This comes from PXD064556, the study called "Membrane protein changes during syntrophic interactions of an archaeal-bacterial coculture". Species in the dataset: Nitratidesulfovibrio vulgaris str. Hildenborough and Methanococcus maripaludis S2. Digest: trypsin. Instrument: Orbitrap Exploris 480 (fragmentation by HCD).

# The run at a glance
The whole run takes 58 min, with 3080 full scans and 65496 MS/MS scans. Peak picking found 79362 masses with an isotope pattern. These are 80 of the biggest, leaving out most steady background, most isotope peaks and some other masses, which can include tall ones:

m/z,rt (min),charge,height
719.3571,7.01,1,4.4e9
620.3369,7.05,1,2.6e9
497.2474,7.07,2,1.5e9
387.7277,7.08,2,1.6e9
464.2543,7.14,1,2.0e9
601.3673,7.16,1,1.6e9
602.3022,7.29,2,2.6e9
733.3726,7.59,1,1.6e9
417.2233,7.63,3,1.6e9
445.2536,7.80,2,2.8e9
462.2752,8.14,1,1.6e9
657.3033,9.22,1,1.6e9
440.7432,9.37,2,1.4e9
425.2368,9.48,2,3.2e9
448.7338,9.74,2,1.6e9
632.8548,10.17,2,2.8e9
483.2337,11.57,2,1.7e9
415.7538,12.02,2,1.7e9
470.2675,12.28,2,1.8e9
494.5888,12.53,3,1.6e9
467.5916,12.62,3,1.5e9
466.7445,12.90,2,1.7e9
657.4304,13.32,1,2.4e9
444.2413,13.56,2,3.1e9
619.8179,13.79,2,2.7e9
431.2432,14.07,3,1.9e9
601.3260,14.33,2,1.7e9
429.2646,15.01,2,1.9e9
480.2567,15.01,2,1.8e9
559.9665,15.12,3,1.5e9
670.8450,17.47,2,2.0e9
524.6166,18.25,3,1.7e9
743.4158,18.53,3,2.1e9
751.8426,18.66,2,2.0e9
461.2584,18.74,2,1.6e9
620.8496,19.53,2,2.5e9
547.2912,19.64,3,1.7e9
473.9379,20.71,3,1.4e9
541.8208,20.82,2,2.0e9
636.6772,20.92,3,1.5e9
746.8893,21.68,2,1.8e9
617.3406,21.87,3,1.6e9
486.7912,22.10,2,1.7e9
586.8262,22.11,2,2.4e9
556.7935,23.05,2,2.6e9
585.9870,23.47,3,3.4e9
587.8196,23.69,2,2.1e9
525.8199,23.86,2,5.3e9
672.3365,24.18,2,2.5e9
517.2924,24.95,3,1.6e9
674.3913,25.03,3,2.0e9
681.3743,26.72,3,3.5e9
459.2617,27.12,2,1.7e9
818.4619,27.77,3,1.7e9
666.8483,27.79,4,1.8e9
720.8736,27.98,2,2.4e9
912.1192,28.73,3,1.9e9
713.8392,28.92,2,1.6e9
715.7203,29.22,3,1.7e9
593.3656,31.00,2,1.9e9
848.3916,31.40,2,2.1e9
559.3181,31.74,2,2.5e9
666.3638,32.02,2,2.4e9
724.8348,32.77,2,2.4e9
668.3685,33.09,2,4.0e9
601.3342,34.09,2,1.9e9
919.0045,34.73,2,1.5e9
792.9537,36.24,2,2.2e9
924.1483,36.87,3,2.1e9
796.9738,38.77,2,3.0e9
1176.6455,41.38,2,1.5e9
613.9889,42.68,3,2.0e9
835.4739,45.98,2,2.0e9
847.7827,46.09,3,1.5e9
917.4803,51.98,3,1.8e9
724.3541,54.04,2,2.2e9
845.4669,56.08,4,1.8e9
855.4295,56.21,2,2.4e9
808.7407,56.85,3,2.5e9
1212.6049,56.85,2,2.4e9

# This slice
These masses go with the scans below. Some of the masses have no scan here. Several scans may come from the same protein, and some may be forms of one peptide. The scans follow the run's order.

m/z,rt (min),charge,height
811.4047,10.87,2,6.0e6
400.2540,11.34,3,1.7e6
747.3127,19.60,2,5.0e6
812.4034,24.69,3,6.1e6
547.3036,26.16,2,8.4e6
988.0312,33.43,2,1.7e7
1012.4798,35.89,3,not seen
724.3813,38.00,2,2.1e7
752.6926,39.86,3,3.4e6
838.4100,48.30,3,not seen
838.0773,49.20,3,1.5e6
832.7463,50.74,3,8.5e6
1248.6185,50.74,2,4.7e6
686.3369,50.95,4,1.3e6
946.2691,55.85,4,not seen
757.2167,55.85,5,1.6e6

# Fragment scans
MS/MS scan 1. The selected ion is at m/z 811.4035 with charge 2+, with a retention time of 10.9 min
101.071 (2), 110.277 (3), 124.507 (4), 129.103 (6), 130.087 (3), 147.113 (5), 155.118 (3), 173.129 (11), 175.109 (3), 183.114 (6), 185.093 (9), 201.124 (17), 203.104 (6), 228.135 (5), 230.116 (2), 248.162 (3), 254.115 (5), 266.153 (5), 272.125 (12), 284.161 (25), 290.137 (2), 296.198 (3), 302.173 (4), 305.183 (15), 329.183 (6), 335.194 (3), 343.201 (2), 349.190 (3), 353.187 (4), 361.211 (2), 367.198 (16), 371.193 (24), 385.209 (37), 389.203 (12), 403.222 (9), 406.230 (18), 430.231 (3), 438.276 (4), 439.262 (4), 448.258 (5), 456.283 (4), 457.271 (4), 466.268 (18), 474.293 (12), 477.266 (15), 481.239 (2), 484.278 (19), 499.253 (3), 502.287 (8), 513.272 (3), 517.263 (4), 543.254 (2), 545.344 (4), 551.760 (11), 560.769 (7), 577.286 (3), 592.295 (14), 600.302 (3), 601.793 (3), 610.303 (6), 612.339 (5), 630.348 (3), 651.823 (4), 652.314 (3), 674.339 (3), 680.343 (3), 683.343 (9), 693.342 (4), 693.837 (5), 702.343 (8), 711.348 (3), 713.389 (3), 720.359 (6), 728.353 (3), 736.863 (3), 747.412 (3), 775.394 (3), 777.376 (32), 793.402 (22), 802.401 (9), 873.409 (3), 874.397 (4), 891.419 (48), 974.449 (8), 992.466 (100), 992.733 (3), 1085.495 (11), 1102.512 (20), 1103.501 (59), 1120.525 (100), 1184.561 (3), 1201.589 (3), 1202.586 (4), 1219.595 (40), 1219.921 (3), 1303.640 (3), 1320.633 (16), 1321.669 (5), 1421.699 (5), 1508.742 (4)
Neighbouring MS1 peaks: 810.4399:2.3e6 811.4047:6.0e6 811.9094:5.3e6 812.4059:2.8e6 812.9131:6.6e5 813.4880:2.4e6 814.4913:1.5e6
Matched peaks:
- 147.113: y1
- 248.162: y2
- 305.183: y3
- 406.230: y4
- 477.266: y5
- 592.295: y6
- 720.359: y7
- 777.376: y8
- 891.419: y9
- 992.466: y10
- 1120.525: y11
- 560.769: y11²⁺
- 1219.595: y12
- 610.303: y12²⁺
- 1320.633: y13
- 1421.699: y14
- 711.348: y14²⁺
- 201.124: b2
- 302.173: b3
- 403.222: b4
- 502.287: b5
- 630.348: b6
- 129.103: y1-H2O
- 130.087: y1-NH3
- 389.203: y4-NH3
- 702.343: y7-H2O
- 873.409: y9-H2O
- 874.397: y9-NH3
- 974.449: y10-H2O
- 1102.512: y11-H2O
- 1103.501: y11-NH3
- 551.760: y11-H2O²⁺
- 1201.589: y12-H2O
- 601.793: y12-NH3²⁺
- 651.823: y13-H2O²⁺
- 652.314: y13-NH3²⁺
- 183.114: b2-H2O
- 284.161: b3-H2O
- 385.209: b4-H2O
- 484.278: b5-H2O
- 612.339: b6-H2O
- 713.389: b7-H2O
- 173.129: a2
- 474.293: a5
- 802.401: parent-H2O²⁺
- 175.109: internal-TT-CO
- 185.093: internal-TT-H2O
- 203.104: internal-TT
- 228.135: internal-VQ
- 230.116: internal-QT
- 272.125: internal-STT-H2O
- 290.137: internal-STT
- 329.183: internal-TVQ
- 430.231: internal-TTVQ
- 101.071: imm. Q
- 1202.586: y12-H2O isotope
Proposed peptide: ISTTVQTNGQDATGTK, 0.90
Source protein: Methyl-accepting chemotaxis protein (MMP0487, Q6LZY6)

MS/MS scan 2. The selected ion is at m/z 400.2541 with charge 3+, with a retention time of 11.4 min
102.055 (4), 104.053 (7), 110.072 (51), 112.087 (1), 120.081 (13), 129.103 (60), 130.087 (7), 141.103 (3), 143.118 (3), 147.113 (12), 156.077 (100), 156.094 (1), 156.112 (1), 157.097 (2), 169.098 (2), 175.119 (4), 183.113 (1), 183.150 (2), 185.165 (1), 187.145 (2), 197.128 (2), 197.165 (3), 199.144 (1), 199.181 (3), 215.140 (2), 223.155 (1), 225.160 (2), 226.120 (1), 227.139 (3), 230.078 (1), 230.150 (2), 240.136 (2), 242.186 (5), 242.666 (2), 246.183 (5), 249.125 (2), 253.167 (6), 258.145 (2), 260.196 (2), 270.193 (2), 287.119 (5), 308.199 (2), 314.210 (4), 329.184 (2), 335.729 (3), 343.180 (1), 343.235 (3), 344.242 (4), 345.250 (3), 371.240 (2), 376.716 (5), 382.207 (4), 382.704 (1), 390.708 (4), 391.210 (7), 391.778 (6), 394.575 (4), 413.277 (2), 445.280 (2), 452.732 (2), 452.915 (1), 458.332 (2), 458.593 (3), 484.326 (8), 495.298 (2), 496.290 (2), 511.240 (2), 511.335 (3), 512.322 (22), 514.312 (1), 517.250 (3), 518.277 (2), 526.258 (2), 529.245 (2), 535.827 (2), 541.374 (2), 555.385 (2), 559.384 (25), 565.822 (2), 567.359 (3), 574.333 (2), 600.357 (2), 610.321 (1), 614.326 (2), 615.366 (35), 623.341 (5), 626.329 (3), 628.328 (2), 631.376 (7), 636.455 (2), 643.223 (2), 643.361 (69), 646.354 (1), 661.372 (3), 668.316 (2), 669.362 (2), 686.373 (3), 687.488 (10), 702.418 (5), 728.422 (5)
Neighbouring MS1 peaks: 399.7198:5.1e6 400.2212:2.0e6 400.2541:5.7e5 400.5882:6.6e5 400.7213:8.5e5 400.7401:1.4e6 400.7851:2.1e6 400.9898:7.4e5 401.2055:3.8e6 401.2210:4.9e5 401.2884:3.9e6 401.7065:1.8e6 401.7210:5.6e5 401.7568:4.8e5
Matched peaks:
- 147.113: y1
- 260.196: y2
- 518.277: y4
- 631.376: y5
- 728.422: y6
- 535.827: y9²⁺
- 242.186: b2
- 343.235: b3
- 129.103: y1-H2O
- 130.087: y1-NH3
- 225.160: b2-NH3
- 394.575: parent-NH3³⁺
- 102.055: imm. E
Proposed peptide: KITKPIEELK, 0.90
Source protein: Methyl-accepting chemotaxis protein (MMP0487, Q6LZY6)

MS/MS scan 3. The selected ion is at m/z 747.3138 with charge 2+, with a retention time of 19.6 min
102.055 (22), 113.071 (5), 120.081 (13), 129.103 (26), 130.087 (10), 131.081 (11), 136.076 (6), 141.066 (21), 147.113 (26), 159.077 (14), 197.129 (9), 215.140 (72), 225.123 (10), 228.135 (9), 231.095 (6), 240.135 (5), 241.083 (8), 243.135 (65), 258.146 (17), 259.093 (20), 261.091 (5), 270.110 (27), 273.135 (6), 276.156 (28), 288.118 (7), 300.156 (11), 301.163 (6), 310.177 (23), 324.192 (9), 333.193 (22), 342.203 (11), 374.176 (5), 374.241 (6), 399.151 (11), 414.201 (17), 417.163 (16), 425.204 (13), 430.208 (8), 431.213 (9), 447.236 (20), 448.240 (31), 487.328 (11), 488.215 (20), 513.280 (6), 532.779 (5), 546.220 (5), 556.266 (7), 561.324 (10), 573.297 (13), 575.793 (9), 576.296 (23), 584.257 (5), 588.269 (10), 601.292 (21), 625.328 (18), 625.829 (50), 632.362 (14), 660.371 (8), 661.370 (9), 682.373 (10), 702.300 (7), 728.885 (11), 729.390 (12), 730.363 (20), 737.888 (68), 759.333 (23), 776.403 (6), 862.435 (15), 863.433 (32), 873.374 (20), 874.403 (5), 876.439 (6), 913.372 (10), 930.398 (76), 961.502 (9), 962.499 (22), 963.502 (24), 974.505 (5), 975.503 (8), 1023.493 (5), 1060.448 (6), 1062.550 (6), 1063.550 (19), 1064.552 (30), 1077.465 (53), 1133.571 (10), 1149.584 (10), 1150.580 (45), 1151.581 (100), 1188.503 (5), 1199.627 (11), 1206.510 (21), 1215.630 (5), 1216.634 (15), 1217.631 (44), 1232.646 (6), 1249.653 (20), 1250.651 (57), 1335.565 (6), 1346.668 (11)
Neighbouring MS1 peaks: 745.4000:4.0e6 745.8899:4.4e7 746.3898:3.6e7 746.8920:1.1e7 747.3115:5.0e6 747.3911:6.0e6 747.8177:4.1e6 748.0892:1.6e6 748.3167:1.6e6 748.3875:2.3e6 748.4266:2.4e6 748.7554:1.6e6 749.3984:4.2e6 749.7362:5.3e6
Matched peaks:
- 147.113: y1
- 310.177: y2
- 425.204: y3
- 588.269: y4
- 759.333: y6
- 873.374: y7
- 930.398: y8
- 1077.465: y9
- 1206.510: y10
- 159.077: b2
- 288.118: b3
- 417.163: b4
- 129.103: y1-H2O
- 130.087: y1-NH3
- 913.372: y8-NH3
- 1060.448: y9-NH3
- 1188.503: y10-H2O
- 141.066: b2-H2O
- 270.110: b3-H2O
- 399.151: b4-H2O
- 546.220: b5-H2O
- 131.081: a2
- 102.055: imm. E
- 120.081: imm. F
- 136.076: imm. Y
Proposed peptide: GTEEFGNGNYDYK, 0.99
Source protein: Methyl-accepting chemotaxis protein (MMP0487, Q6LZY6)
Another precursor seems to contribute: EIVSTVSDRLDEK [z=2] - b2 243.135, y2 276.156, b3 342.203, y5 660.371, y7 862.435, y8 961.502, y9 1062.550, y10 1149.584, b11 1215.630

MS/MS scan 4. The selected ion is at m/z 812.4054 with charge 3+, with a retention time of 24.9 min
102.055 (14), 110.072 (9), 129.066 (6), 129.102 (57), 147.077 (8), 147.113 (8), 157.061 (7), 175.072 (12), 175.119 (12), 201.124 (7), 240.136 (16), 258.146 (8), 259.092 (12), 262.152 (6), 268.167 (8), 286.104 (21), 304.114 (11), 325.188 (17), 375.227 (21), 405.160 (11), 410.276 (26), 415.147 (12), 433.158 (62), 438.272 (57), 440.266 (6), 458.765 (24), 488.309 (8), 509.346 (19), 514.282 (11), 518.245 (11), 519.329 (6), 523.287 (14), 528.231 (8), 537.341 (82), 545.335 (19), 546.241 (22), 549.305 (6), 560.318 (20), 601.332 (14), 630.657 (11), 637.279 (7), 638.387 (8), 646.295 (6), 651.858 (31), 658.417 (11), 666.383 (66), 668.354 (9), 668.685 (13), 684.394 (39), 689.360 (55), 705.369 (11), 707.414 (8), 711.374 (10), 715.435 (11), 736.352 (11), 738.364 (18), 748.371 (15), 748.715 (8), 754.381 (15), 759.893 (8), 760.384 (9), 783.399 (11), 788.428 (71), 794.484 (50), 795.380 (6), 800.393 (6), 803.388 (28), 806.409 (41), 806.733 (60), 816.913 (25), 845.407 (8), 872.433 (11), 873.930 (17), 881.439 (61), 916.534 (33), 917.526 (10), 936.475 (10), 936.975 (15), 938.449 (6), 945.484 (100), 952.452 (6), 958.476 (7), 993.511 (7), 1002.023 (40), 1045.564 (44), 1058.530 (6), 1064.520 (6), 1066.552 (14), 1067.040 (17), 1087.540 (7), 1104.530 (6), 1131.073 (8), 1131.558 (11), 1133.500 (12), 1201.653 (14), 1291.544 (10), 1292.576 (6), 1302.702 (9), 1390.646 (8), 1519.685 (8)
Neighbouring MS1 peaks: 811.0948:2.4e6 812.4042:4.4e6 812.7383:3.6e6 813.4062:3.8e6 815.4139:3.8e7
Matched peaks:
- 175.119: y1
- 262.152: y2
- 560.318: y5
- 689.360: y6
- 788.428: y7
- 916.534: y8
- 458.765: y8²⁺
- 1045.564: y9
- 523.287: y9²⁺
- 1201.653: y11
- 601.332: y11²⁺
- 1302.702: y12
- 651.858: y12²⁺
- 759.893: y14²⁺
- 816.913: y15²⁺
- 881.439: y16²⁺
- 945.484: y17²⁺
- 1002.023: y18²⁺
- 1066.552: y19²⁺
- 1131.073: y20²⁺
- 754.381: y20³⁺
- 175.072: b2
- 304.114: b3
- 433.158: b4
- 546.241: b5
- 803.388: b7
- 1133.500: b10
- 646.295: b12²⁺
- 1390.646: b13
- 1519.685: b14
- 873.930: b16²⁺
- 938.449: b17²⁺
- 1087.540: b20²⁺
- 514.282: y9-H2O²⁺
- 872.433: y16-H2O²⁺
- 936.475: y17-H2O²⁺
- 936.975: y17-NH3²⁺
- 993.511: y18-NH3²⁺
- 157.061: b2-H2O
- 286.104: b3-H2O
- 415.147: b4-H2O
- 528.231: b5-H2O
- 637.279: b12-H2O²⁺
- 147.077: a2
- 405.160: a4
- 518.245: a5
- 806.409: parent-H2O³⁺
- 806.733: parent-NH3³⁺
- 201.124: internal-IS
- 240.136: internal-KE-H2O
- 258.146: internal-KE
- 259.092: internal-EE
- 102.055: imm. E
Proposed peptide: SSEEIKENSETGVEKVENAISR, 0.99
Source protein: Methyl-accepting chemotaxis protein (MMP0487, Q6LZY6)

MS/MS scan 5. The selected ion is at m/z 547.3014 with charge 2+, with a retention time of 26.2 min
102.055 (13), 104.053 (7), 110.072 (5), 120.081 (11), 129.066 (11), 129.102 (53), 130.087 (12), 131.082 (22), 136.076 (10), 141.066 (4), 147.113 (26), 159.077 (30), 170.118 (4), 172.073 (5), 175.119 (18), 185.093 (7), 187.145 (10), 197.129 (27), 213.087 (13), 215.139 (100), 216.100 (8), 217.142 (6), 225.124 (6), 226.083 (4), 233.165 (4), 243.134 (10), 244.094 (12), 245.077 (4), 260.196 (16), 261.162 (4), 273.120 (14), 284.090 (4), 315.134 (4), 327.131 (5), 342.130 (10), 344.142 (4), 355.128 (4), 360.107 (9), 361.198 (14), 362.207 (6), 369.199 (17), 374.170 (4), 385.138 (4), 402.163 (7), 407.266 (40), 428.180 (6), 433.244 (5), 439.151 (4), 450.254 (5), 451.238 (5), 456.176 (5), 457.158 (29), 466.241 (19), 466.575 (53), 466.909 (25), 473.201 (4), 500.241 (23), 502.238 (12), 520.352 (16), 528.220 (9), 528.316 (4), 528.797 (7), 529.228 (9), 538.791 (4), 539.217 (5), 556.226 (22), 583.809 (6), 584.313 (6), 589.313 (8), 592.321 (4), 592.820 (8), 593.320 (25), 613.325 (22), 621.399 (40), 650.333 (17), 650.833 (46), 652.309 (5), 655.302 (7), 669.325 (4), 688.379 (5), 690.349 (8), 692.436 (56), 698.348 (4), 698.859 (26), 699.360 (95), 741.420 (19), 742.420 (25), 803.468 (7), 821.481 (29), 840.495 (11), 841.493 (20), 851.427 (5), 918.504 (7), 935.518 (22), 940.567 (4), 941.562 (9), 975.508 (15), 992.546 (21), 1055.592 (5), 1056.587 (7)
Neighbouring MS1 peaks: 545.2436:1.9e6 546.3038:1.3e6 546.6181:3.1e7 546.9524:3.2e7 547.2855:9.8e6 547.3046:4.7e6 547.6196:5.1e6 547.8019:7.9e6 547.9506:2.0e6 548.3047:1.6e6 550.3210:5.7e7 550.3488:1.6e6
Matched peaks:
- 147.113: y1
- 260.196: y2
- 407.266: y3
- 520.352: y4
- 621.399: y5
- 692.436: y6
- 821.481: y7
- 935.518: y8
- 992.546: y9
- 159.077: b2
- 273.120: b3
- 402.163: b4
- 473.201: b5
- 129.102: y1-H2O
- 130.087: y1-NH3
- 803.468: y7-H2O
- 918.504: y8-NH3
- 975.508: y9-NH3
- 141.066: b2-H2O
- 385.138: b4-NH3
- 456.176: b5-NH3
- 669.325: b7-H2O
- 131.082: a2
- 374.170: a4
- 538.791: parent-NH3²⁺
- 362.207: internal-TIF
- 433.244: internal-ATIF
- 102.055: imm. E
- 120.081: imm. F
Proposed peptide: TGNEATIFLK, 0.99
Source protein: Methyl-accepting chemotaxis protein (MMP0487, Q6LZY6)
Another precursor seems to contribute: EIPDEDVVKIMGHR [z=3] - y1 175.119, b2 243.134, y3 369.199, y4 500.241, y5 613.325, y6 741.420, y7 840.495

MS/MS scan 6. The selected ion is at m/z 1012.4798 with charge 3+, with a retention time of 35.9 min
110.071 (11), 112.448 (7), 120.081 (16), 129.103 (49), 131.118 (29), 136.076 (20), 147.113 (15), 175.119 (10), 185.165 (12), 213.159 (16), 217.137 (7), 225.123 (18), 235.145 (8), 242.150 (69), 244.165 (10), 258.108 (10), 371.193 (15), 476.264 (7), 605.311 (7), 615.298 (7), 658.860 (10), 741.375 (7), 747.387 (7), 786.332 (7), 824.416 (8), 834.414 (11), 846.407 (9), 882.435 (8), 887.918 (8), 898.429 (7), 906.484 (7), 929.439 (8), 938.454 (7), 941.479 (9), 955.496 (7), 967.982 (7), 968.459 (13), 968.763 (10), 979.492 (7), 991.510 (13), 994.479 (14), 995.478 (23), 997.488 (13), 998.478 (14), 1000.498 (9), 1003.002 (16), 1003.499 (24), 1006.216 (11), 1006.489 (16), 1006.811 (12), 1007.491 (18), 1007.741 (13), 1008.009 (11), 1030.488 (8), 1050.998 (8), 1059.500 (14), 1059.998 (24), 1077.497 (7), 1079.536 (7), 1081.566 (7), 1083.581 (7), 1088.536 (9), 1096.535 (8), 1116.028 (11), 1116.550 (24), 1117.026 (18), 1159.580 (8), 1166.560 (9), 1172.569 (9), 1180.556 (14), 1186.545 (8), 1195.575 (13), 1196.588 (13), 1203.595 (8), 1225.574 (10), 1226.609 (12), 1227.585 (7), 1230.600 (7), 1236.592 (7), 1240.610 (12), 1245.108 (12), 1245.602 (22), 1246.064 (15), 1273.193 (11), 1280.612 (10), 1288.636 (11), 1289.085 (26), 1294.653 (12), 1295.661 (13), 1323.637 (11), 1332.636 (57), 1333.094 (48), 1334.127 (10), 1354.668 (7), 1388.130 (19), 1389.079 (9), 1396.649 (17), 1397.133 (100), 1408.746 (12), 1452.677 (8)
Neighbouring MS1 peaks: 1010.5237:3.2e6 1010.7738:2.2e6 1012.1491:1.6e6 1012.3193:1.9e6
Matched peaks:
- 147.113: y1
- 476.264: y4
- 605.311: y5
- 747.387: y7
- 834.414: y8
- 997.488: y9
- 1096.535: y10
- 1225.574: y11
- 741.375: y14²⁺
- 1059.500: y19²⁺
- 1116.028: y20²⁺
- 1180.556: y21²⁺
- 1396.649: y25²⁺
- 242.150: b2
- 371.193: b3
- 129.103: y1-H2O
- 979.492: y9-H2O
- 1079.536: y10-NH3
- 929.439: y17-NH3²⁺
- 1050.998: y19-NH3²⁺
- 1236.592: y22-NH3²⁺
- 1388.130: y25-NH3²⁺
- 225.123: b2-NH3
- 898.429: b8-H2O
- 258.108: internal-EGA
- 136.076: imm. Y
- 1059.998: y19²⁺ isotope
Proposed peptide: LQESSEELENTYEGAKEVYSAAEETVK at M+2, 0.95
Source protein: Methyl-accepting chemotaxis protein (MMP0487, Q6LZY6)

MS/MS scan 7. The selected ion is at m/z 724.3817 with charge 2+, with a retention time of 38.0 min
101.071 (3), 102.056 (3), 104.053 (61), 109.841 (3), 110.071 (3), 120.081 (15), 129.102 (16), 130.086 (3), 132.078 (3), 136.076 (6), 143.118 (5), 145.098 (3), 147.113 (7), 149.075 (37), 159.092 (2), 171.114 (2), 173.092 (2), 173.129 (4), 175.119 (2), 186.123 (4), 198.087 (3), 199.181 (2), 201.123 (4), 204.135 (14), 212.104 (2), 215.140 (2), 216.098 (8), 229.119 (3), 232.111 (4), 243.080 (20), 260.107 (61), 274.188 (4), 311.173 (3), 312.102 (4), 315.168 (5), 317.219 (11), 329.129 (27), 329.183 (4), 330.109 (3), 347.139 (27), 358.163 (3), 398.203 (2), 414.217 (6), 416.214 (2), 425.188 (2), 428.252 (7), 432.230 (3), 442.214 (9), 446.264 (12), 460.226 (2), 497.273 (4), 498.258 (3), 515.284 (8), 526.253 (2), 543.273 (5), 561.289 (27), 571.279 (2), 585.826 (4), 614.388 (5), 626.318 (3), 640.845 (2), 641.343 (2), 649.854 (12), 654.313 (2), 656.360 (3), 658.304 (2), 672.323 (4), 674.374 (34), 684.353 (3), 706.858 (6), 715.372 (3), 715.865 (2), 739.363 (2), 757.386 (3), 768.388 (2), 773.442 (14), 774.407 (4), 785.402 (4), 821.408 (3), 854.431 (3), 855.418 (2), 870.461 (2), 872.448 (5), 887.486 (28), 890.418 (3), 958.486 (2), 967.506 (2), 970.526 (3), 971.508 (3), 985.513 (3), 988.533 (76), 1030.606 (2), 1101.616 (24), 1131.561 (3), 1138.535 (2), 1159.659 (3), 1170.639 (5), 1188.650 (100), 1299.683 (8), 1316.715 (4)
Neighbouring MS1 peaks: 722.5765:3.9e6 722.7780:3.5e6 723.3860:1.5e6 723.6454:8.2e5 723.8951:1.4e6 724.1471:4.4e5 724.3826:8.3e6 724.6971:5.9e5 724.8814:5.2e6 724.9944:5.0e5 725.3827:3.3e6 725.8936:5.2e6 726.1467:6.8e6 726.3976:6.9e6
Matched peaks:
- 147.113: y1
- 204.135: y2
- 317.219: y3
- 446.264: y4
- 561.289: y5
- 674.374: y6
- 773.442: y7
- 887.486: y8
- 988.533: y9
- 1101.616: y10
- 1188.650: y11
- 1316.715: y12
- 260.107: b2
- 347.139: b3
- 460.226: b4
- 129.102: y1-H2O
- 130.086: y1-NH3
- 186.123: y2-H2O
- 428.252: y4-H2O
- 543.273: y5-H2O
- 656.360: y6-H2O
- 870.461: y8-NH3
- 970.526: y9-H2O
- 971.508: y9-NH3
- 1170.639: y11-H2O
- 585.826: y11-H2O²⁺
- 1299.683: y12-NH3
- 649.854: y12-H2O²⁺
- 243.080: b2-NH3
- 329.129: b3-H2O
- 330.109: b3-NH3
- 442.214: b4-H2O
- 232.111: a2
- 432.230: a4
- 715.372: parent-H2O²⁺
- 715.865: parent-NH3²⁺
- 143.118: internal-LG-CO
- 171.114: internal-LG
- 173.129: internal-SI-CO
- 198.087: internal-QS-H2O
- 201.123: internal-SI
- 215.140: internal-IT
- 216.098: internal-QS
- 229.119: internal-ID
- 311.173: internal-QSI-H2O
- 315.168: internal-TNV
- 329.183: internal-QSI
- 358.163: internal-IDE
- 416.214: internal-SITN
- 101.071: imm. Q
- 102.056: imm. E
- 104.053: imm. M
Proposed peptide: MQSITNVIDELGK, 0.99
Source protein: Methyl-accepting chemotaxis protein (MMP0487, Q6LZY6)

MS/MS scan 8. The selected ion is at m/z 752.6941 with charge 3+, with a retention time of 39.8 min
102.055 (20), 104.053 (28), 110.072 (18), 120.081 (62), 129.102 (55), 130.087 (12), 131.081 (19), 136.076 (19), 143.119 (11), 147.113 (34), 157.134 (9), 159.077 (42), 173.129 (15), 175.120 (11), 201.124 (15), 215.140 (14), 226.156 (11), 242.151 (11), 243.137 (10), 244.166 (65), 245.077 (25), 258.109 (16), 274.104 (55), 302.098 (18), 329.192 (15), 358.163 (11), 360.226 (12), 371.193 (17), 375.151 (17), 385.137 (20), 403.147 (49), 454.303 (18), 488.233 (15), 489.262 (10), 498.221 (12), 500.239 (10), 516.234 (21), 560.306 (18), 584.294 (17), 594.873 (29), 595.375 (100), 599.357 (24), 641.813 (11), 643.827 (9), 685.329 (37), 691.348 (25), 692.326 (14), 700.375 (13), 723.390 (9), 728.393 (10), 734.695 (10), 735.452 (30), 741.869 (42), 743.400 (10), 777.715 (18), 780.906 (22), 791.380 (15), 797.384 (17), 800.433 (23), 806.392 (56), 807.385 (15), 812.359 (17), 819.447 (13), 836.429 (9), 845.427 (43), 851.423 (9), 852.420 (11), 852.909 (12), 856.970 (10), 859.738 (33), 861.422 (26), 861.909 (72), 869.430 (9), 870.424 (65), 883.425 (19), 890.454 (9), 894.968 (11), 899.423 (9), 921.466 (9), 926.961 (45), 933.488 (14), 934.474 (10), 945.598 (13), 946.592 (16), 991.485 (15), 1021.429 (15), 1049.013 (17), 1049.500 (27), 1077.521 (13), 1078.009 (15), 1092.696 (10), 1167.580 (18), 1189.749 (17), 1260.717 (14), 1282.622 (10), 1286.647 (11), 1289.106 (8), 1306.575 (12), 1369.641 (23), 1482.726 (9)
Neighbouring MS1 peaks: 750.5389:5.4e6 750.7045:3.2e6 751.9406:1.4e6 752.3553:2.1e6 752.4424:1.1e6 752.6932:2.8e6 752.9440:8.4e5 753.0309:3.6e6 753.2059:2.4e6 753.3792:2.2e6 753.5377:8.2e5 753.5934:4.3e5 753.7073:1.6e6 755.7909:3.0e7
Matched peaks:
- 147.113: y1
- 360.226: y3
- 489.262: y4
- 560.306: y5
- 691.348: y6
- 819.447: y7
- 933.488: y8
- 1167.580: y10
- 584.294: y10²⁺
- 1282.622: y11
- 641.813: y11²⁺
- 1369.641: y12
- 685.329: y12²⁺
- 1482.726: y13
- 741.869: y13²⁺
- 806.392: y14²⁺
- 870.424: y15²⁺
- 926.961: y16²⁺
- 991.485: y17²⁺
- 1049.013: y18²⁺
- 1077.521: y19²⁺
- 159.077: b2
- 274.104: b3
- 403.147: b4
- 516.234: b5
- 129.102: y1-H2O
- 130.087: y1-NH3
- 797.384: y14-H2O²⁺
- 861.422: y15-H2O²⁺
- 861.909: y15-NH3²⁺
- 385.137: b4-H2O
- 498.221: b5-H2O
- 131.081: a2
- 375.151: a4
- 173.129: internal-LS-CO
- 201.124: internal-LS
- 215.140: internal-EL-CO
- 242.151: internal-LQ
- 243.137: internal-EL
- 245.077: internal-DE
- 258.109: internal-QE
- 302.098: internal-GDE
- 358.163: internal-DEL
- 371.193: internal-ELQ
- 500.239: internal-ELQE
- 102.055: imm. E
- 104.053: imm. M
- 120.081: imm. F
Proposed peptide: TGDELQELSDSFNKMAENVK at M+1, 0.99
Source protein: Methyl-accepting chemotaxis protein (MMP0487, Q6LZY6)

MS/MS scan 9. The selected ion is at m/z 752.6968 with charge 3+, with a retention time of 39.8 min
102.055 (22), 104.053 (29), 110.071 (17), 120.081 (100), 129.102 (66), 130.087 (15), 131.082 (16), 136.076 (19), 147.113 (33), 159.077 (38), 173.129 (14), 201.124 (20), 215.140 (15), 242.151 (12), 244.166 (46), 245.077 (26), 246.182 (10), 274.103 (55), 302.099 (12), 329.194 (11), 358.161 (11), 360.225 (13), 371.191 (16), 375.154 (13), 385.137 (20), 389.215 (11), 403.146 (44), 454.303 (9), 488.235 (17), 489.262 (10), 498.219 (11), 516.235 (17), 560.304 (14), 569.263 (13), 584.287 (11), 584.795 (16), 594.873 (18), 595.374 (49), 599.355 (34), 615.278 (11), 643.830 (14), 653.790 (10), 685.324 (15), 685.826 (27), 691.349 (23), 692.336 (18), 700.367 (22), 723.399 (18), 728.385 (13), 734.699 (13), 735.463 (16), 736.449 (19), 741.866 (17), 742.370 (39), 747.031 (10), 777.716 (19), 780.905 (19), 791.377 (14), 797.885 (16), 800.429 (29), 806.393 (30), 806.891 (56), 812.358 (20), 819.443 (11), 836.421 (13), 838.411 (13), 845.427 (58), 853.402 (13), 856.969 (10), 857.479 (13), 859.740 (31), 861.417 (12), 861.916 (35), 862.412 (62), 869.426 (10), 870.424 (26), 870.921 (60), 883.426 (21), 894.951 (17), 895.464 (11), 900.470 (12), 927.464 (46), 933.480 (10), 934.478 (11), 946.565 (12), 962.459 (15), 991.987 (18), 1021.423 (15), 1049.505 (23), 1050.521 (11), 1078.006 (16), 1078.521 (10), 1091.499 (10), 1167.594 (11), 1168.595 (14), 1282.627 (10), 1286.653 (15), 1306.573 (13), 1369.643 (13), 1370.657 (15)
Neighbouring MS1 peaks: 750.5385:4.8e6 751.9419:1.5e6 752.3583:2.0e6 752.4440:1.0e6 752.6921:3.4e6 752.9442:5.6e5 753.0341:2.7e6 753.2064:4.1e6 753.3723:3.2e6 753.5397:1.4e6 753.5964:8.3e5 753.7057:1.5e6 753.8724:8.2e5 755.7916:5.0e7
Matched peaks:
- 147.113: y1
- 246.182: y2
- 360.225: y3
- 489.262: y4
- 560.304: y5
- 691.349: y6
- 819.443: y7
- 933.480: y8
- 1167.594: y10
- 584.287: y10²⁺
- 1282.627: y11
- 1369.643: y12
- 685.324: y12²⁺
- 741.866: y13²⁺
- 806.393: y14²⁺
- 870.424: y15²⁺
- 159.077: b2
- 274.103: b3
- 403.146: b4
- 516.235: b5
- 129.102: y1-H2O
- 130.087: y1-NH3
- 797.885: y14-NH3²⁺
- 861.417: y15-H2O²⁺
- 861.916: y15-NH3²⁺
- 385.137: b4-H2O
- 498.219: b5-H2O
- 131.082: a2
- 375.154: a4
- 488.235: a5
- 302.099: internal-GDE
- 358.161: internal-DEL
- 371.191: internal-ELQ
- 102.055: imm. E
- 104.053: imm. M
- 120.081: imm. F
- 685.826: y12²⁺ isotope
- 742.370: y13²⁺ isotope
- 806.891: y14²⁺ isotope
- 862.412: y15-NH3²⁺ isotope
- 870.921: y15²⁺ isotope
- 934.478: y8 isotope
- 1168.595: y10 isotope
- 1370.657: y12 isotope
Proposed peptide: TGDELQELSDSFNKMAENVK at M+1, 0.90 or TGDELQ(+0.98)ELSDSFNKMAENVK, 0.10
Deamidation and a 13C precursor both add about 1 Da.
Source protein: Methyl-accepting chemotaxis protein (MMP0487, Q6LZY6)

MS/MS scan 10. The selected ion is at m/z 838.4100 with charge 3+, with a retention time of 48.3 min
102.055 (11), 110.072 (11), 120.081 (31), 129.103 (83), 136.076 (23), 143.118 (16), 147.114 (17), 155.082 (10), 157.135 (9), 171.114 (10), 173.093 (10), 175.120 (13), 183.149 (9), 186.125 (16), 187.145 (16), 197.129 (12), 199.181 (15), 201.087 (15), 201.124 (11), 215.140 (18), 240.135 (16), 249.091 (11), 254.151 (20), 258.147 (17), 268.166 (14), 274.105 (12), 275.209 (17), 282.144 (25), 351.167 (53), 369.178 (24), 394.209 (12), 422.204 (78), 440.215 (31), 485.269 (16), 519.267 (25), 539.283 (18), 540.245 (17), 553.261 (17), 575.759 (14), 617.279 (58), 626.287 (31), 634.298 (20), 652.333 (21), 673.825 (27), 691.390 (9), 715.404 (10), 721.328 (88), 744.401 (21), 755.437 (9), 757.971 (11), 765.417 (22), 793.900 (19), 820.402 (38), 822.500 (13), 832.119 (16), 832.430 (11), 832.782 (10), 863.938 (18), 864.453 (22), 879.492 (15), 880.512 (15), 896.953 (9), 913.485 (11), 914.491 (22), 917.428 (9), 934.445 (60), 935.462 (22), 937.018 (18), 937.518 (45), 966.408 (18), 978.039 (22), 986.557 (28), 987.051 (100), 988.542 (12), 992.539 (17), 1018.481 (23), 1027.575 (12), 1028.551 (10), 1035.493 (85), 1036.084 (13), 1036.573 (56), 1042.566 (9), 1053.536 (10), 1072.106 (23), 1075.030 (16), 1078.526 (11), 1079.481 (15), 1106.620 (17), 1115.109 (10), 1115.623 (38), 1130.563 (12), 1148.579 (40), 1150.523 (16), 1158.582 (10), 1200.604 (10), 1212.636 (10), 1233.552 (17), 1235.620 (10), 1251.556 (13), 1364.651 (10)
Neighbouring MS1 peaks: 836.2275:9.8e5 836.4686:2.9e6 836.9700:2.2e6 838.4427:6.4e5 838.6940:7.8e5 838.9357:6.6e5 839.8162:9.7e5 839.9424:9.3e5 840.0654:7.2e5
Matched peaks:
- 175.120: y1
- 519.267: y4
- 634.298: y5
- 721.328: y6
- 820.402: y7
- 934.445: y8
- 1035.493: y9
- 1148.579: y10
- 249.091: b2
- 966.408: b8
- 1079.481: b9
- 540.245: b9²⁺
- 1150.523: b10
- 575.759: b10²⁺
- 1251.556: b11
- 626.287: b11²⁺
- 1364.651: b12
- 617.279: y5-NH3
- 917.428: y8-NH3
- 1018.481: y9-NH3
- 1130.563: y10-H2O
- 765.417: y14-NH3²⁺
- 1233.552: b11-H2O
- 673.825: b12-H2O²⁺
- 102.055: imm. E
Proposed peptide: TM(+15.99)DMDKVELATLLTNVSDVMNR at M+1, 0.90 or TMDM(+15.99)DKVELATLLTNVSDVMNR at M+1, 0.10
Positional isomers that this scan does not fully resolve.
Source protein: Methyl-accepting chemotaxis protein (MMP0487, Q6LZY6)

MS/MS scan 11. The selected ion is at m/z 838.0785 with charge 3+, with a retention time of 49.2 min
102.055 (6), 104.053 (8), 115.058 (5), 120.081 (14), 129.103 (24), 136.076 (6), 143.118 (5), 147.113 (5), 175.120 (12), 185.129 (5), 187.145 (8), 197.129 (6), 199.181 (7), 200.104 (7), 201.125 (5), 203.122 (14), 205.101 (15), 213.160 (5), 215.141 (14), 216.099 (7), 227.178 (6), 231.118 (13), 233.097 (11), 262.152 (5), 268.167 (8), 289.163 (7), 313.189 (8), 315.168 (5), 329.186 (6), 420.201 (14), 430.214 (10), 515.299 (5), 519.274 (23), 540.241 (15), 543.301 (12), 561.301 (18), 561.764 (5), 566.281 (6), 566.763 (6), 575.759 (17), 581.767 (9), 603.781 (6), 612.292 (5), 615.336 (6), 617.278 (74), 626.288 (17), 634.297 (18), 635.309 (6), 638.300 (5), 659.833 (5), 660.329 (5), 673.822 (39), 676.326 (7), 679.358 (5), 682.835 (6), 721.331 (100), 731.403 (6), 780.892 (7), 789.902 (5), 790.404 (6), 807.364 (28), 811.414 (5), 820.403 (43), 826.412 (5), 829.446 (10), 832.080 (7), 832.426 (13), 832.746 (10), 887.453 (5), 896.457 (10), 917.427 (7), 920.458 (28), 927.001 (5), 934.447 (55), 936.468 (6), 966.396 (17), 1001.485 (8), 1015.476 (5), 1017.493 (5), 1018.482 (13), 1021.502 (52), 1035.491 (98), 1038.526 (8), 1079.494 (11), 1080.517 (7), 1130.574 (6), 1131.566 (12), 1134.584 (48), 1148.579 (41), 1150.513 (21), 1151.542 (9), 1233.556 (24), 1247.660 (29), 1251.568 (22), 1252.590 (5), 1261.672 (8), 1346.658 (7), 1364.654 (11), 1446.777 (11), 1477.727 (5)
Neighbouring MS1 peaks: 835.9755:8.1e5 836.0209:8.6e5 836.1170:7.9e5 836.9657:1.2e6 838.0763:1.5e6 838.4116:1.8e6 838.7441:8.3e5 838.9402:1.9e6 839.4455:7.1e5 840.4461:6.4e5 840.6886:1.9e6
Matched peaks:
- 175.120: y1
- 289.163: y2
- 420.201: y3
- 519.274: y4
- 634.297: y5
- 721.331: y6
- 820.403: y7
- 934.447: y8
- 1035.491: y9
- 1148.579: y10
- 1261.672: y11
- 233.097: b2
- 966.396: b8
- 1079.494: b9
- 540.241: b9²⁺
- 1150.513: b10
- 575.759: b10²⁺
- 1251.568: b11
- 626.288: b11²⁺
- 1364.654: b12
- 682.835: b12²⁺
- 1477.727: b13
- 789.902: b14²⁺
- 896.457: b16²⁺
- 617.278: y5-NH3
- 917.427: y8-NH3
- 1017.493: y9-H2O
- 1018.482: y9-NH3
- 1130.574: y10-H2O
- 1131.566: y10-NH3
- 566.281: y10-NH3²⁺
- 829.446: y15-H2O²⁺
- 566.763: b10-H2O²⁺
- 1233.556: b11-H2O
- 1346.658: b12-H2O
- 673.822: b12-H2O²⁺
- 780.892: b14-H2O²⁺
- 887.453: b16-H2O²⁺
- 205.101: a2
- 832.080: parent-H2O³⁺
- 185.129: internal-LA
- 187.145: internal-TL-CO
- 197.129: internal-TL-H2O
- 199.181: internal-LL-CO
- 215.141: internal-TL
- 216.099: internal-TN
- 227.178: internal-LL
- 315.168: internal-TNV
- 329.186: internal-LTN
- 102.055: imm. E
- 104.053: imm. M
- 790.404: b14²⁺ isotope
Proposed peptide: TMDM(+15.99)DKVELATLLTNVSDVMNR, 0.95
Source protein: Methyl-accepting chemotaxis protein (MMP0487, Q6LZY6)
Another precursor seems to contribute: MVAQLLTLMDGLESR [z=2] - b2 231.118, y2 262.152, b4 430.214, b5 543.301, y5 561.301, y6 676.326, y8 920.458, y9 1021.502, y10 1134.584, y13 1446.777

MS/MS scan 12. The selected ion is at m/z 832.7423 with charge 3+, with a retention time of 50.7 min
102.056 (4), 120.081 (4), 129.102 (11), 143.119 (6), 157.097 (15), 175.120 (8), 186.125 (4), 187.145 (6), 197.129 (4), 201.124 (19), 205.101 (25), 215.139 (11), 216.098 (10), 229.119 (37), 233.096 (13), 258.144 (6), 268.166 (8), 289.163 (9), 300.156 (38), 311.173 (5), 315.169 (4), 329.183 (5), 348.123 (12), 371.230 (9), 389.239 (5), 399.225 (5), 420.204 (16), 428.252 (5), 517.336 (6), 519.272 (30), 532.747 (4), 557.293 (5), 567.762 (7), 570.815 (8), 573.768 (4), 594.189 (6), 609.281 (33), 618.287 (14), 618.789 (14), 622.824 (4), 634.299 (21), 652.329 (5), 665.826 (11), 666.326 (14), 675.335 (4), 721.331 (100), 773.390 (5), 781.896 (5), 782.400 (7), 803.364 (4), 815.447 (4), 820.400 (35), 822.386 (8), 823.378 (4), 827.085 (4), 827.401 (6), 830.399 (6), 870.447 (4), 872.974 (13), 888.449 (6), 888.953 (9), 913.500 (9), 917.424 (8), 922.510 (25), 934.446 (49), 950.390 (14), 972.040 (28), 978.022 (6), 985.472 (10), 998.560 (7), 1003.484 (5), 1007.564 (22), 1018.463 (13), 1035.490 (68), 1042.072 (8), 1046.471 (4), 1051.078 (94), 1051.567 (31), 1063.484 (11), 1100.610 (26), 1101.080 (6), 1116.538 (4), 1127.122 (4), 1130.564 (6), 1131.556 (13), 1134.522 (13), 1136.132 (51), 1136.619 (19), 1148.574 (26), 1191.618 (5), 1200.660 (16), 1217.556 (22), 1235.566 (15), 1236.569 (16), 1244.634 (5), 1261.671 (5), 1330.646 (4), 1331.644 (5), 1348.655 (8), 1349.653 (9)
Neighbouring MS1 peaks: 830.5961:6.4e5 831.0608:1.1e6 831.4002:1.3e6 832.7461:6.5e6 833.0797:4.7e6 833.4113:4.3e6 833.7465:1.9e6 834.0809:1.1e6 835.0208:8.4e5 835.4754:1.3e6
Relative to scan 11, this peptide measures about 16.01 Da lighter. Recurring here: that scan's y4, y5, y6, y7, y8, y9, y10 and y11. Shifted by that mass, divided by the ion's charge: scan 11's b8 to 950.390, b9 to 1063.484, b10 to 1134.522, b10²⁺ to 567.762, b11 to 1235.566.
Matched peaks:
- 175.120: y1
- 289.163: y2
- 420.204: y3
- 519.272: y4
- 634.299: y5
- 721.331: y6
- 820.400: y7
- 934.446: y8
- 1035.490: y9
- 1148.574: y10
- 1261.671: y11
- 233.096: b2
- 348.123: b3
- 594.189: b5
- 950.390: b8
- 1063.484: b9
- 1134.522: b10
- 567.762: b10²⁺
- 1235.566: b11
- 618.287: b11²⁺
- 1348.655: b12
- 781.896: b14²⁺
- 888.449: b16²⁺
- 917.424: y8-NH3
- 1018.463: y9-NH3
- 1130.564: y10-H2O
- 1131.556: y10-NH3
- 1244.634: y11-NH3
- 622.824: y11-NH3²⁺
- 1217.556: b11-H2O
- 609.281: b11-H2O²⁺
- 1330.646: b12-H2O
- 665.826: b12-H2O²⁺
- 773.390: b14-NH3²⁺
- 830.399: b15-NH3²⁺
- 205.101: a2
- 187.145: internal-TL-CO
- 197.129: internal-TL-H2O
- 201.124: internal-VE-CO
- 215.139: internal-TL
- 216.098: internal-TN
- 229.119: internal-VE
- 311.173: internal-LTN-H2O
- 315.169: internal-TNV
- 329.183: internal-LTN
- 428.252: internal-LTNV
- 102.056: imm. E
- 618.789: b11²⁺ isotope
- 666.326: b12-H2O²⁺ isotope
- 782.400: b14²⁺ isotope
- 888.953: b16²⁺ isotope
- 1236.569: b11 isotope
- 1331.644: b12-H2O isotope
- 1349.653: b12 isotope
Proposed peptide: TMDMDKVELATLLTNVSDVMNR, 0.99
Source protein: Methyl-accepting chemotaxis protein (MMP0487, Q6LZY6)

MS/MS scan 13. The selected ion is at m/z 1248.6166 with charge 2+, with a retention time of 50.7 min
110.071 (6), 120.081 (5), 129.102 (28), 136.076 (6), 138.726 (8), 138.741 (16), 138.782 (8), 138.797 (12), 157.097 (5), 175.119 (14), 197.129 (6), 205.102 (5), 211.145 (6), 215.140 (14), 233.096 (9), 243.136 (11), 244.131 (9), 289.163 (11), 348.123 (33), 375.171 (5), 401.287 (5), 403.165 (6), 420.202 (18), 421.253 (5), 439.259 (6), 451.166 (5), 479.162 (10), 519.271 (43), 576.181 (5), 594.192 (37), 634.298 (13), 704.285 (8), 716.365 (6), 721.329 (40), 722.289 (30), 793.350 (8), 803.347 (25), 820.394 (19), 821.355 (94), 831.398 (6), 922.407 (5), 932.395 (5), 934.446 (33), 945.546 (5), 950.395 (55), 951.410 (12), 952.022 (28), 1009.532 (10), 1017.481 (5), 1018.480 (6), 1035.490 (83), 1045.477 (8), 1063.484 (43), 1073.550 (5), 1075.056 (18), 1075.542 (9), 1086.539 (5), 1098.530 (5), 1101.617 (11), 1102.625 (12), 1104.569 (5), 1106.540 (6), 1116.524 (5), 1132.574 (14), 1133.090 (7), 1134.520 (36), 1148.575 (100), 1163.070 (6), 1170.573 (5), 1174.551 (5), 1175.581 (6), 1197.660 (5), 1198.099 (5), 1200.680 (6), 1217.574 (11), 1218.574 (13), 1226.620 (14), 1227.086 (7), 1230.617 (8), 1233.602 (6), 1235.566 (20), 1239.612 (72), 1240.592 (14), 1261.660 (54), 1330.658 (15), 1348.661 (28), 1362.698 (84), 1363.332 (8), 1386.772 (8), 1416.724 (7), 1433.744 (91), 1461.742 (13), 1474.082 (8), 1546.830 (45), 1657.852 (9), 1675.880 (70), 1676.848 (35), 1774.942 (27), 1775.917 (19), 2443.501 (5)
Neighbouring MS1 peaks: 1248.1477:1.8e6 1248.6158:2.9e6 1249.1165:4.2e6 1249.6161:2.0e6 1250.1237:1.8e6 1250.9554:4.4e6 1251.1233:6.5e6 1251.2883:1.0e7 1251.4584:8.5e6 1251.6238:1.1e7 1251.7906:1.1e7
The same neutral mass as scan 12, at another charge and at about the same time. The peaks in common include that scan's y4, y5, y6, y7, y8, y9, y10 and y11.
Matched peaks:
- 175.119: y1
- 289.163: y2
- 420.202: y3
- 519.271: y4
- 634.298: y5
- 721.329: y6
- 820.394: y7
- 934.446: y8
- 1035.490: y9
- 1148.575: y10
- 1261.660: y11
- 1362.698: y12
- 1433.744: y13
- 1546.830: y14
- 1675.880: y15
- 1774.942: y16
- 952.022: y17²⁺
- 1009.532: y18²⁺
- 1075.056: y19²⁺
- 1132.574: y20²⁺
- 1198.099: y21²⁺
- 233.096: b2
- 348.123: b3
- 479.162: b4
- 594.192: b5
- 722.289: b6
- 821.355: b7
- 950.395: b8
- 1063.484: b9
- 1134.520: b10
- 1235.566: b11
- 1348.661: b12
- 1461.742: b13
- 1017.481: y9-H2O
- 1416.724: y13-NH3
- 1657.852: y15-H2O
- 576.181: b5-H2O
- 803.347: b7-H2O
- 932.395: b8-H2O
- 1045.477: b9-H2O
- 205.102: a2
- 451.166: a4
- 922.407: a8
- 1239.612: parent-H2O²⁺
- 197.129: internal-TL-H2O
- 215.140: internal-TL
- 243.136: internal-EL
- 244.131: internal-DK
- 375.171: internal-MDK
Proposed peptide: TMDMDKVELATLLTNVSDVMNR, 0.99
Source protein: Methyl-accepting chemotaxis protein (MMP0487, Q6LZY6)

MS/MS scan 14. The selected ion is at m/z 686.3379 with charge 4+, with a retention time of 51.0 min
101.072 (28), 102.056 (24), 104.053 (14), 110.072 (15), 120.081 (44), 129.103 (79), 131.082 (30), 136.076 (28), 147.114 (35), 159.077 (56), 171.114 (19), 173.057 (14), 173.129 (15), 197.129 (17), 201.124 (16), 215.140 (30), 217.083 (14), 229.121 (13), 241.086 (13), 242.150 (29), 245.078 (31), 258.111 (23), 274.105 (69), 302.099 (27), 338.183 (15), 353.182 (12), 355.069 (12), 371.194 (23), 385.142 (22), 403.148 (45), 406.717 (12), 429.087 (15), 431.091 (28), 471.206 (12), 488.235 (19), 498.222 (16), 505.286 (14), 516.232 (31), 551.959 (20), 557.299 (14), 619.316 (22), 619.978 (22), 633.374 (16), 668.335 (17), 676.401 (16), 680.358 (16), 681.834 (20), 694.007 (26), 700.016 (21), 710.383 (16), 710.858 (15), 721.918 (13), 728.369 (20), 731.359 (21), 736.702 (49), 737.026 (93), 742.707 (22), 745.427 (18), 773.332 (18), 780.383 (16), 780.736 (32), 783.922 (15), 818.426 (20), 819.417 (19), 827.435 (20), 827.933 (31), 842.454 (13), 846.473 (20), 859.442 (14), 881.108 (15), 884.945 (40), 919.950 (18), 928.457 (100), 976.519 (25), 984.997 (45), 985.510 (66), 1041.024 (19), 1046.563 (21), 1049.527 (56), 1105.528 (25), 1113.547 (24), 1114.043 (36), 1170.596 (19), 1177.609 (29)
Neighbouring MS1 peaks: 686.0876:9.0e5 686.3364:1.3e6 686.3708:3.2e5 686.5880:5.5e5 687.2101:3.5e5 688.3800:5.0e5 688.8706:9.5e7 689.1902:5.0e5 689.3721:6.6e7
Matched peaks:
- 147.114: y1
- 505.286: y4
- 633.374: y5
- 846.473: y7
- 1046.563: y9
- 1177.609: y10
- 710.383: y12²⁺
- 783.922: y13²⁺
- 827.435: y14²⁺
- 551.959: y14³⁺
- 884.945: y15²⁺
- 928.457: y16²⁺
- 619.316: y16³⁺
- 984.997: y17²⁺
- 1049.527: y18²⁺
- 700.016: y18³⁺
- 1113.547: y19²⁺
- 742.707: y19³⁺
- 780.383: y20³⁺
- 159.077: b2
- 274.105: b3
- 403.148: b4
- 516.232: b5
- 773.332: b7
- 129.103: y1-H2O
- 818.426: y14-H2O²⁺
- 919.950: y16-NH3²⁺
- 1041.024: y18-NH3²⁺
- 385.142: b4-H2O
- 498.222: b5-H2O
- 131.082: a2
- 488.235: a5
- 681.834: parent-NH3⁴⁺
- 173.057: internal-GD
- 173.129: internal-LS-CO
- 201.124: internal-LS
- 217.083: internal-DE-CO
- 242.150: internal-LQ
- 245.078: internal-DE
- 258.111: internal-QE
- 302.099: internal-GDE
- 353.182: internal-ELQ-H2O
- 371.194: internal-ELQ
- 101.072: imm. Q
- 102.056: imm. E
- 104.053: imm. M
- 120.081: imm. F
- 827.933: y14²⁺ isotope
- 1114.043: y19²⁺ isotope
Proposed peptide: TGDELQELSDSFNKMAENVKNLMK at M+1, 0.99
Source protein: Methyl-accepting chemotaxis protein (MMP0487, Q6LZY6)

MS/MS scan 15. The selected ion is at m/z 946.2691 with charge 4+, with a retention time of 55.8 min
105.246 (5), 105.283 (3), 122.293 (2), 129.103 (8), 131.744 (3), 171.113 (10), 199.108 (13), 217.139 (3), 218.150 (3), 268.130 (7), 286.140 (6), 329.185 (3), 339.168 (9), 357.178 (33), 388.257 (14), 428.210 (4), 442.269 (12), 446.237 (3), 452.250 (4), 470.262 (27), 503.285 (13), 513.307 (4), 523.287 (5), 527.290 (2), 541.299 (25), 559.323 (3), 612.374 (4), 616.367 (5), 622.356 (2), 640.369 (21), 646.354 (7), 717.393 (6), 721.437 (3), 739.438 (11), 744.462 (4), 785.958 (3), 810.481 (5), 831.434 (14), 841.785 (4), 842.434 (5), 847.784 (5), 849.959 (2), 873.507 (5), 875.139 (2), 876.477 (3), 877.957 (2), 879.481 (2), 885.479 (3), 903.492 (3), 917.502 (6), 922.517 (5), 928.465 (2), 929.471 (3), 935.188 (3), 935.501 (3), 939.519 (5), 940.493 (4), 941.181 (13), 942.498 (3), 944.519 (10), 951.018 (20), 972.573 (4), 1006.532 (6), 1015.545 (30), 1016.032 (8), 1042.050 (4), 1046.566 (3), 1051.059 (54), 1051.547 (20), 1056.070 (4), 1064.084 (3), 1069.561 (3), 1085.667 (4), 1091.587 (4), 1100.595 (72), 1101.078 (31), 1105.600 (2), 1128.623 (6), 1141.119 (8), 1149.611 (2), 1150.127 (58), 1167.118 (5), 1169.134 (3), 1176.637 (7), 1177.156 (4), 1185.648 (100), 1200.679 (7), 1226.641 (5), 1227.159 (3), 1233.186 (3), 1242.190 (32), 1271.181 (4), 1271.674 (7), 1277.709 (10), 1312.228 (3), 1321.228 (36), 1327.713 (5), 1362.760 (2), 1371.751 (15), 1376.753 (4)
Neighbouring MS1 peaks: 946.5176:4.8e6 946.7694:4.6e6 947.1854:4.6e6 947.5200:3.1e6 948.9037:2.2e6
Matched peaks:
- 446.237: y4
- 559.323: y5
- 646.354: y6
- 717.393: y7
- 831.434: y8
- 944.519: y9
- 1015.545: y10
- 849.959: b16²⁺
- 1271.181: b24²⁺
- 847.784: b24³⁺
- 1327.713: b25²⁺
- 885.479: b25³⁺
- 217.139: a2
- 1271.674: b24²⁺ isotope
Proposed peptide: MLGEDGKKINEVTGLIKDIAEQTGLLALNASIEAAR, 0.90
Source protein: Methyl-accepting chemotaxis protein (MMP0487, Q6LZY6)

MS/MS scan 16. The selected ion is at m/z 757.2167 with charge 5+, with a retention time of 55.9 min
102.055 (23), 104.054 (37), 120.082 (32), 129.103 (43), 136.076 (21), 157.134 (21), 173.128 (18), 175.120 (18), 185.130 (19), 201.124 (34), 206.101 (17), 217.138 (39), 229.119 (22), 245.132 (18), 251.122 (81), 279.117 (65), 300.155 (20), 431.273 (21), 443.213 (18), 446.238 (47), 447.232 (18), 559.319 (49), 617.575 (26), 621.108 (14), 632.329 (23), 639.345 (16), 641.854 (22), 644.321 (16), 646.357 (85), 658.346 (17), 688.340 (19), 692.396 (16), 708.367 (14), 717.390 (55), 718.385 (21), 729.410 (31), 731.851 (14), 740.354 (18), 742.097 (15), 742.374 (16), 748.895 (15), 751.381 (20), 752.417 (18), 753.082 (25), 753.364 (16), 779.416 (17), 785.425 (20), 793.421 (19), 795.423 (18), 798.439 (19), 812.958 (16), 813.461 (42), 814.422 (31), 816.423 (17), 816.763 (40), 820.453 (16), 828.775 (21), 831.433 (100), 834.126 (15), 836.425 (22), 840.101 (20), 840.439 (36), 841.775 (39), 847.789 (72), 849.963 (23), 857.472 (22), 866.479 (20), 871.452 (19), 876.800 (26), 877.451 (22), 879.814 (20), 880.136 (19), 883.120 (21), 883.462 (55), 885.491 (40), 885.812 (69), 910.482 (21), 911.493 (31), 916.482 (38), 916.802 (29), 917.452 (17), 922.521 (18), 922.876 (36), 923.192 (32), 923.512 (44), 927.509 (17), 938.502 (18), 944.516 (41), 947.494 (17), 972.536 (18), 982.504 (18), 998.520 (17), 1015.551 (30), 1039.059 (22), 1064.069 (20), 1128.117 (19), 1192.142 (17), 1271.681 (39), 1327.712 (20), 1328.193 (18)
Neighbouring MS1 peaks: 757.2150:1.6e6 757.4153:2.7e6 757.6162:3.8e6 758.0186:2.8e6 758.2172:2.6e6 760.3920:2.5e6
Same neutral mass as scan 15, in a different charge state and at about the same time. Recurring here: scan 15's b25³⁺, y4, y5, y6, y7, y8, y9 and y10.
Matched peaks:
- 175.120: y1
- 446.238: y4
- 559.319: y5
- 646.357: y6
- 717.390: y7
- 831.433: y8
- 944.516: y9
- 1015.551: y10
- 245.132: b2
- 972.536: b9
- 708.367: b13²⁺
- 793.421: b15²⁺
- 849.963: b16²⁺
- 1128.117: b21²⁺
- 752.417: b21³⁺
- 1192.142: b22²⁺
- 828.775: b23³⁺
- 847.789: b24³⁺
- 1327.712: b25²⁺
- 885.491: b25³⁺
- 814.422: y8-NH3
- 927.509: y9-NH3
- 998.520: y10-NH3
- 820.453: y16-NH3²⁺
- 217.138: a2
- 300.155: internal-LGE
- 102.055: imm. E
- 104.054: imm. M
Proposed peptide: MLGEDGKKINEVTGLIKDIAEQTGLLALNASIEAAR, 0.99
Source protein: Methyl-accepting chemotaxis protein (MMP0487, Q6LZY6)

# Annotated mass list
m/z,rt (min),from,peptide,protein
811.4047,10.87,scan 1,ISTTVQTNGQDATGTK,Methyl-accepting chemotaxis protein (Q6LZY6)
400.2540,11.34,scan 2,KITKPIEELK,Methyl-accepting chemotaxis protein (Q6LZY6)
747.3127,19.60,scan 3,GTEEFGNGNYDYK,Methyl-accepting chemotaxis protein (Q6LZY6)
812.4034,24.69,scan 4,SSEEIKENSETGVEKVENAISR,Methyl-accepting chemotaxis protein (Q6LZY6)
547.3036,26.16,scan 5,TGNEATIFLK,Methyl-accepting chemotaxis protein (Q6LZY6)
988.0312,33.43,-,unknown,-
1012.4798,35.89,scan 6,LQESSEELENTYEGAKEVYSAAEETVK at M+2,Methyl-accepting chemotaxis protein (Q6LZY6)
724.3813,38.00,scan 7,MQSITNVIDELGK,Methyl-accepting chemotaxis protein (Q6LZY6)
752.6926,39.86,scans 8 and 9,TGDELQELSDSFNKMAENVK at M+1,Methyl-accepting chemotaxis protein (Q6LZY6)
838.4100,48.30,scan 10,TM(+15.99)DMDKVELATLLTNVSDVMNR at M+1 (site uncertain),Methyl-accepting chemotaxis protein (Q6LZY6)
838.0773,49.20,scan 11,TMDM(+15.99)DKVELATLLTNVSDVMNR,Methyl-accepting chemotaxis protein (Q6LZY6)
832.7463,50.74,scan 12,TMDMDKVELATLLTNVSDVMNR,Methyl-accepting chemotaxis protein (Q6LZY6)
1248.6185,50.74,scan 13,TMDMDKVELATLLTNVSDVMNR,Methyl-accepting chemotaxis protein (Q6LZY6)
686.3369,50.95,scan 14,TGDELQELSDSFNKMAENVKNLMK at M+1,Methyl-accepting chemotaxis protein (Q6LZY6)
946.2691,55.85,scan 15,MLGEDGKKINEVTGLIKDIAEQTGLLALNASIEAAR,Methyl-accepting chemotaxis protein (Q6LZY6)
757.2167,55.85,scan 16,MLGEDGKKINEVTGLIKDIAEQTGLLALNASIEAAR,Methyl-accepting chemotaxis protein (Q6LZY6)

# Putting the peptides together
- Scans 1, 2, 3, 4, 5, 6, 7, 8, 9, 10, 11, 12, 13, 14, 15 and 16: 11 peptides of Methyl-accepting chemotaxis protein (MMP0487, Q6LZY6). These scans cover residues 203-212, 216-231, 316-325, 327-339, 344-389, 472-533 and 537-572 of its 729 residues.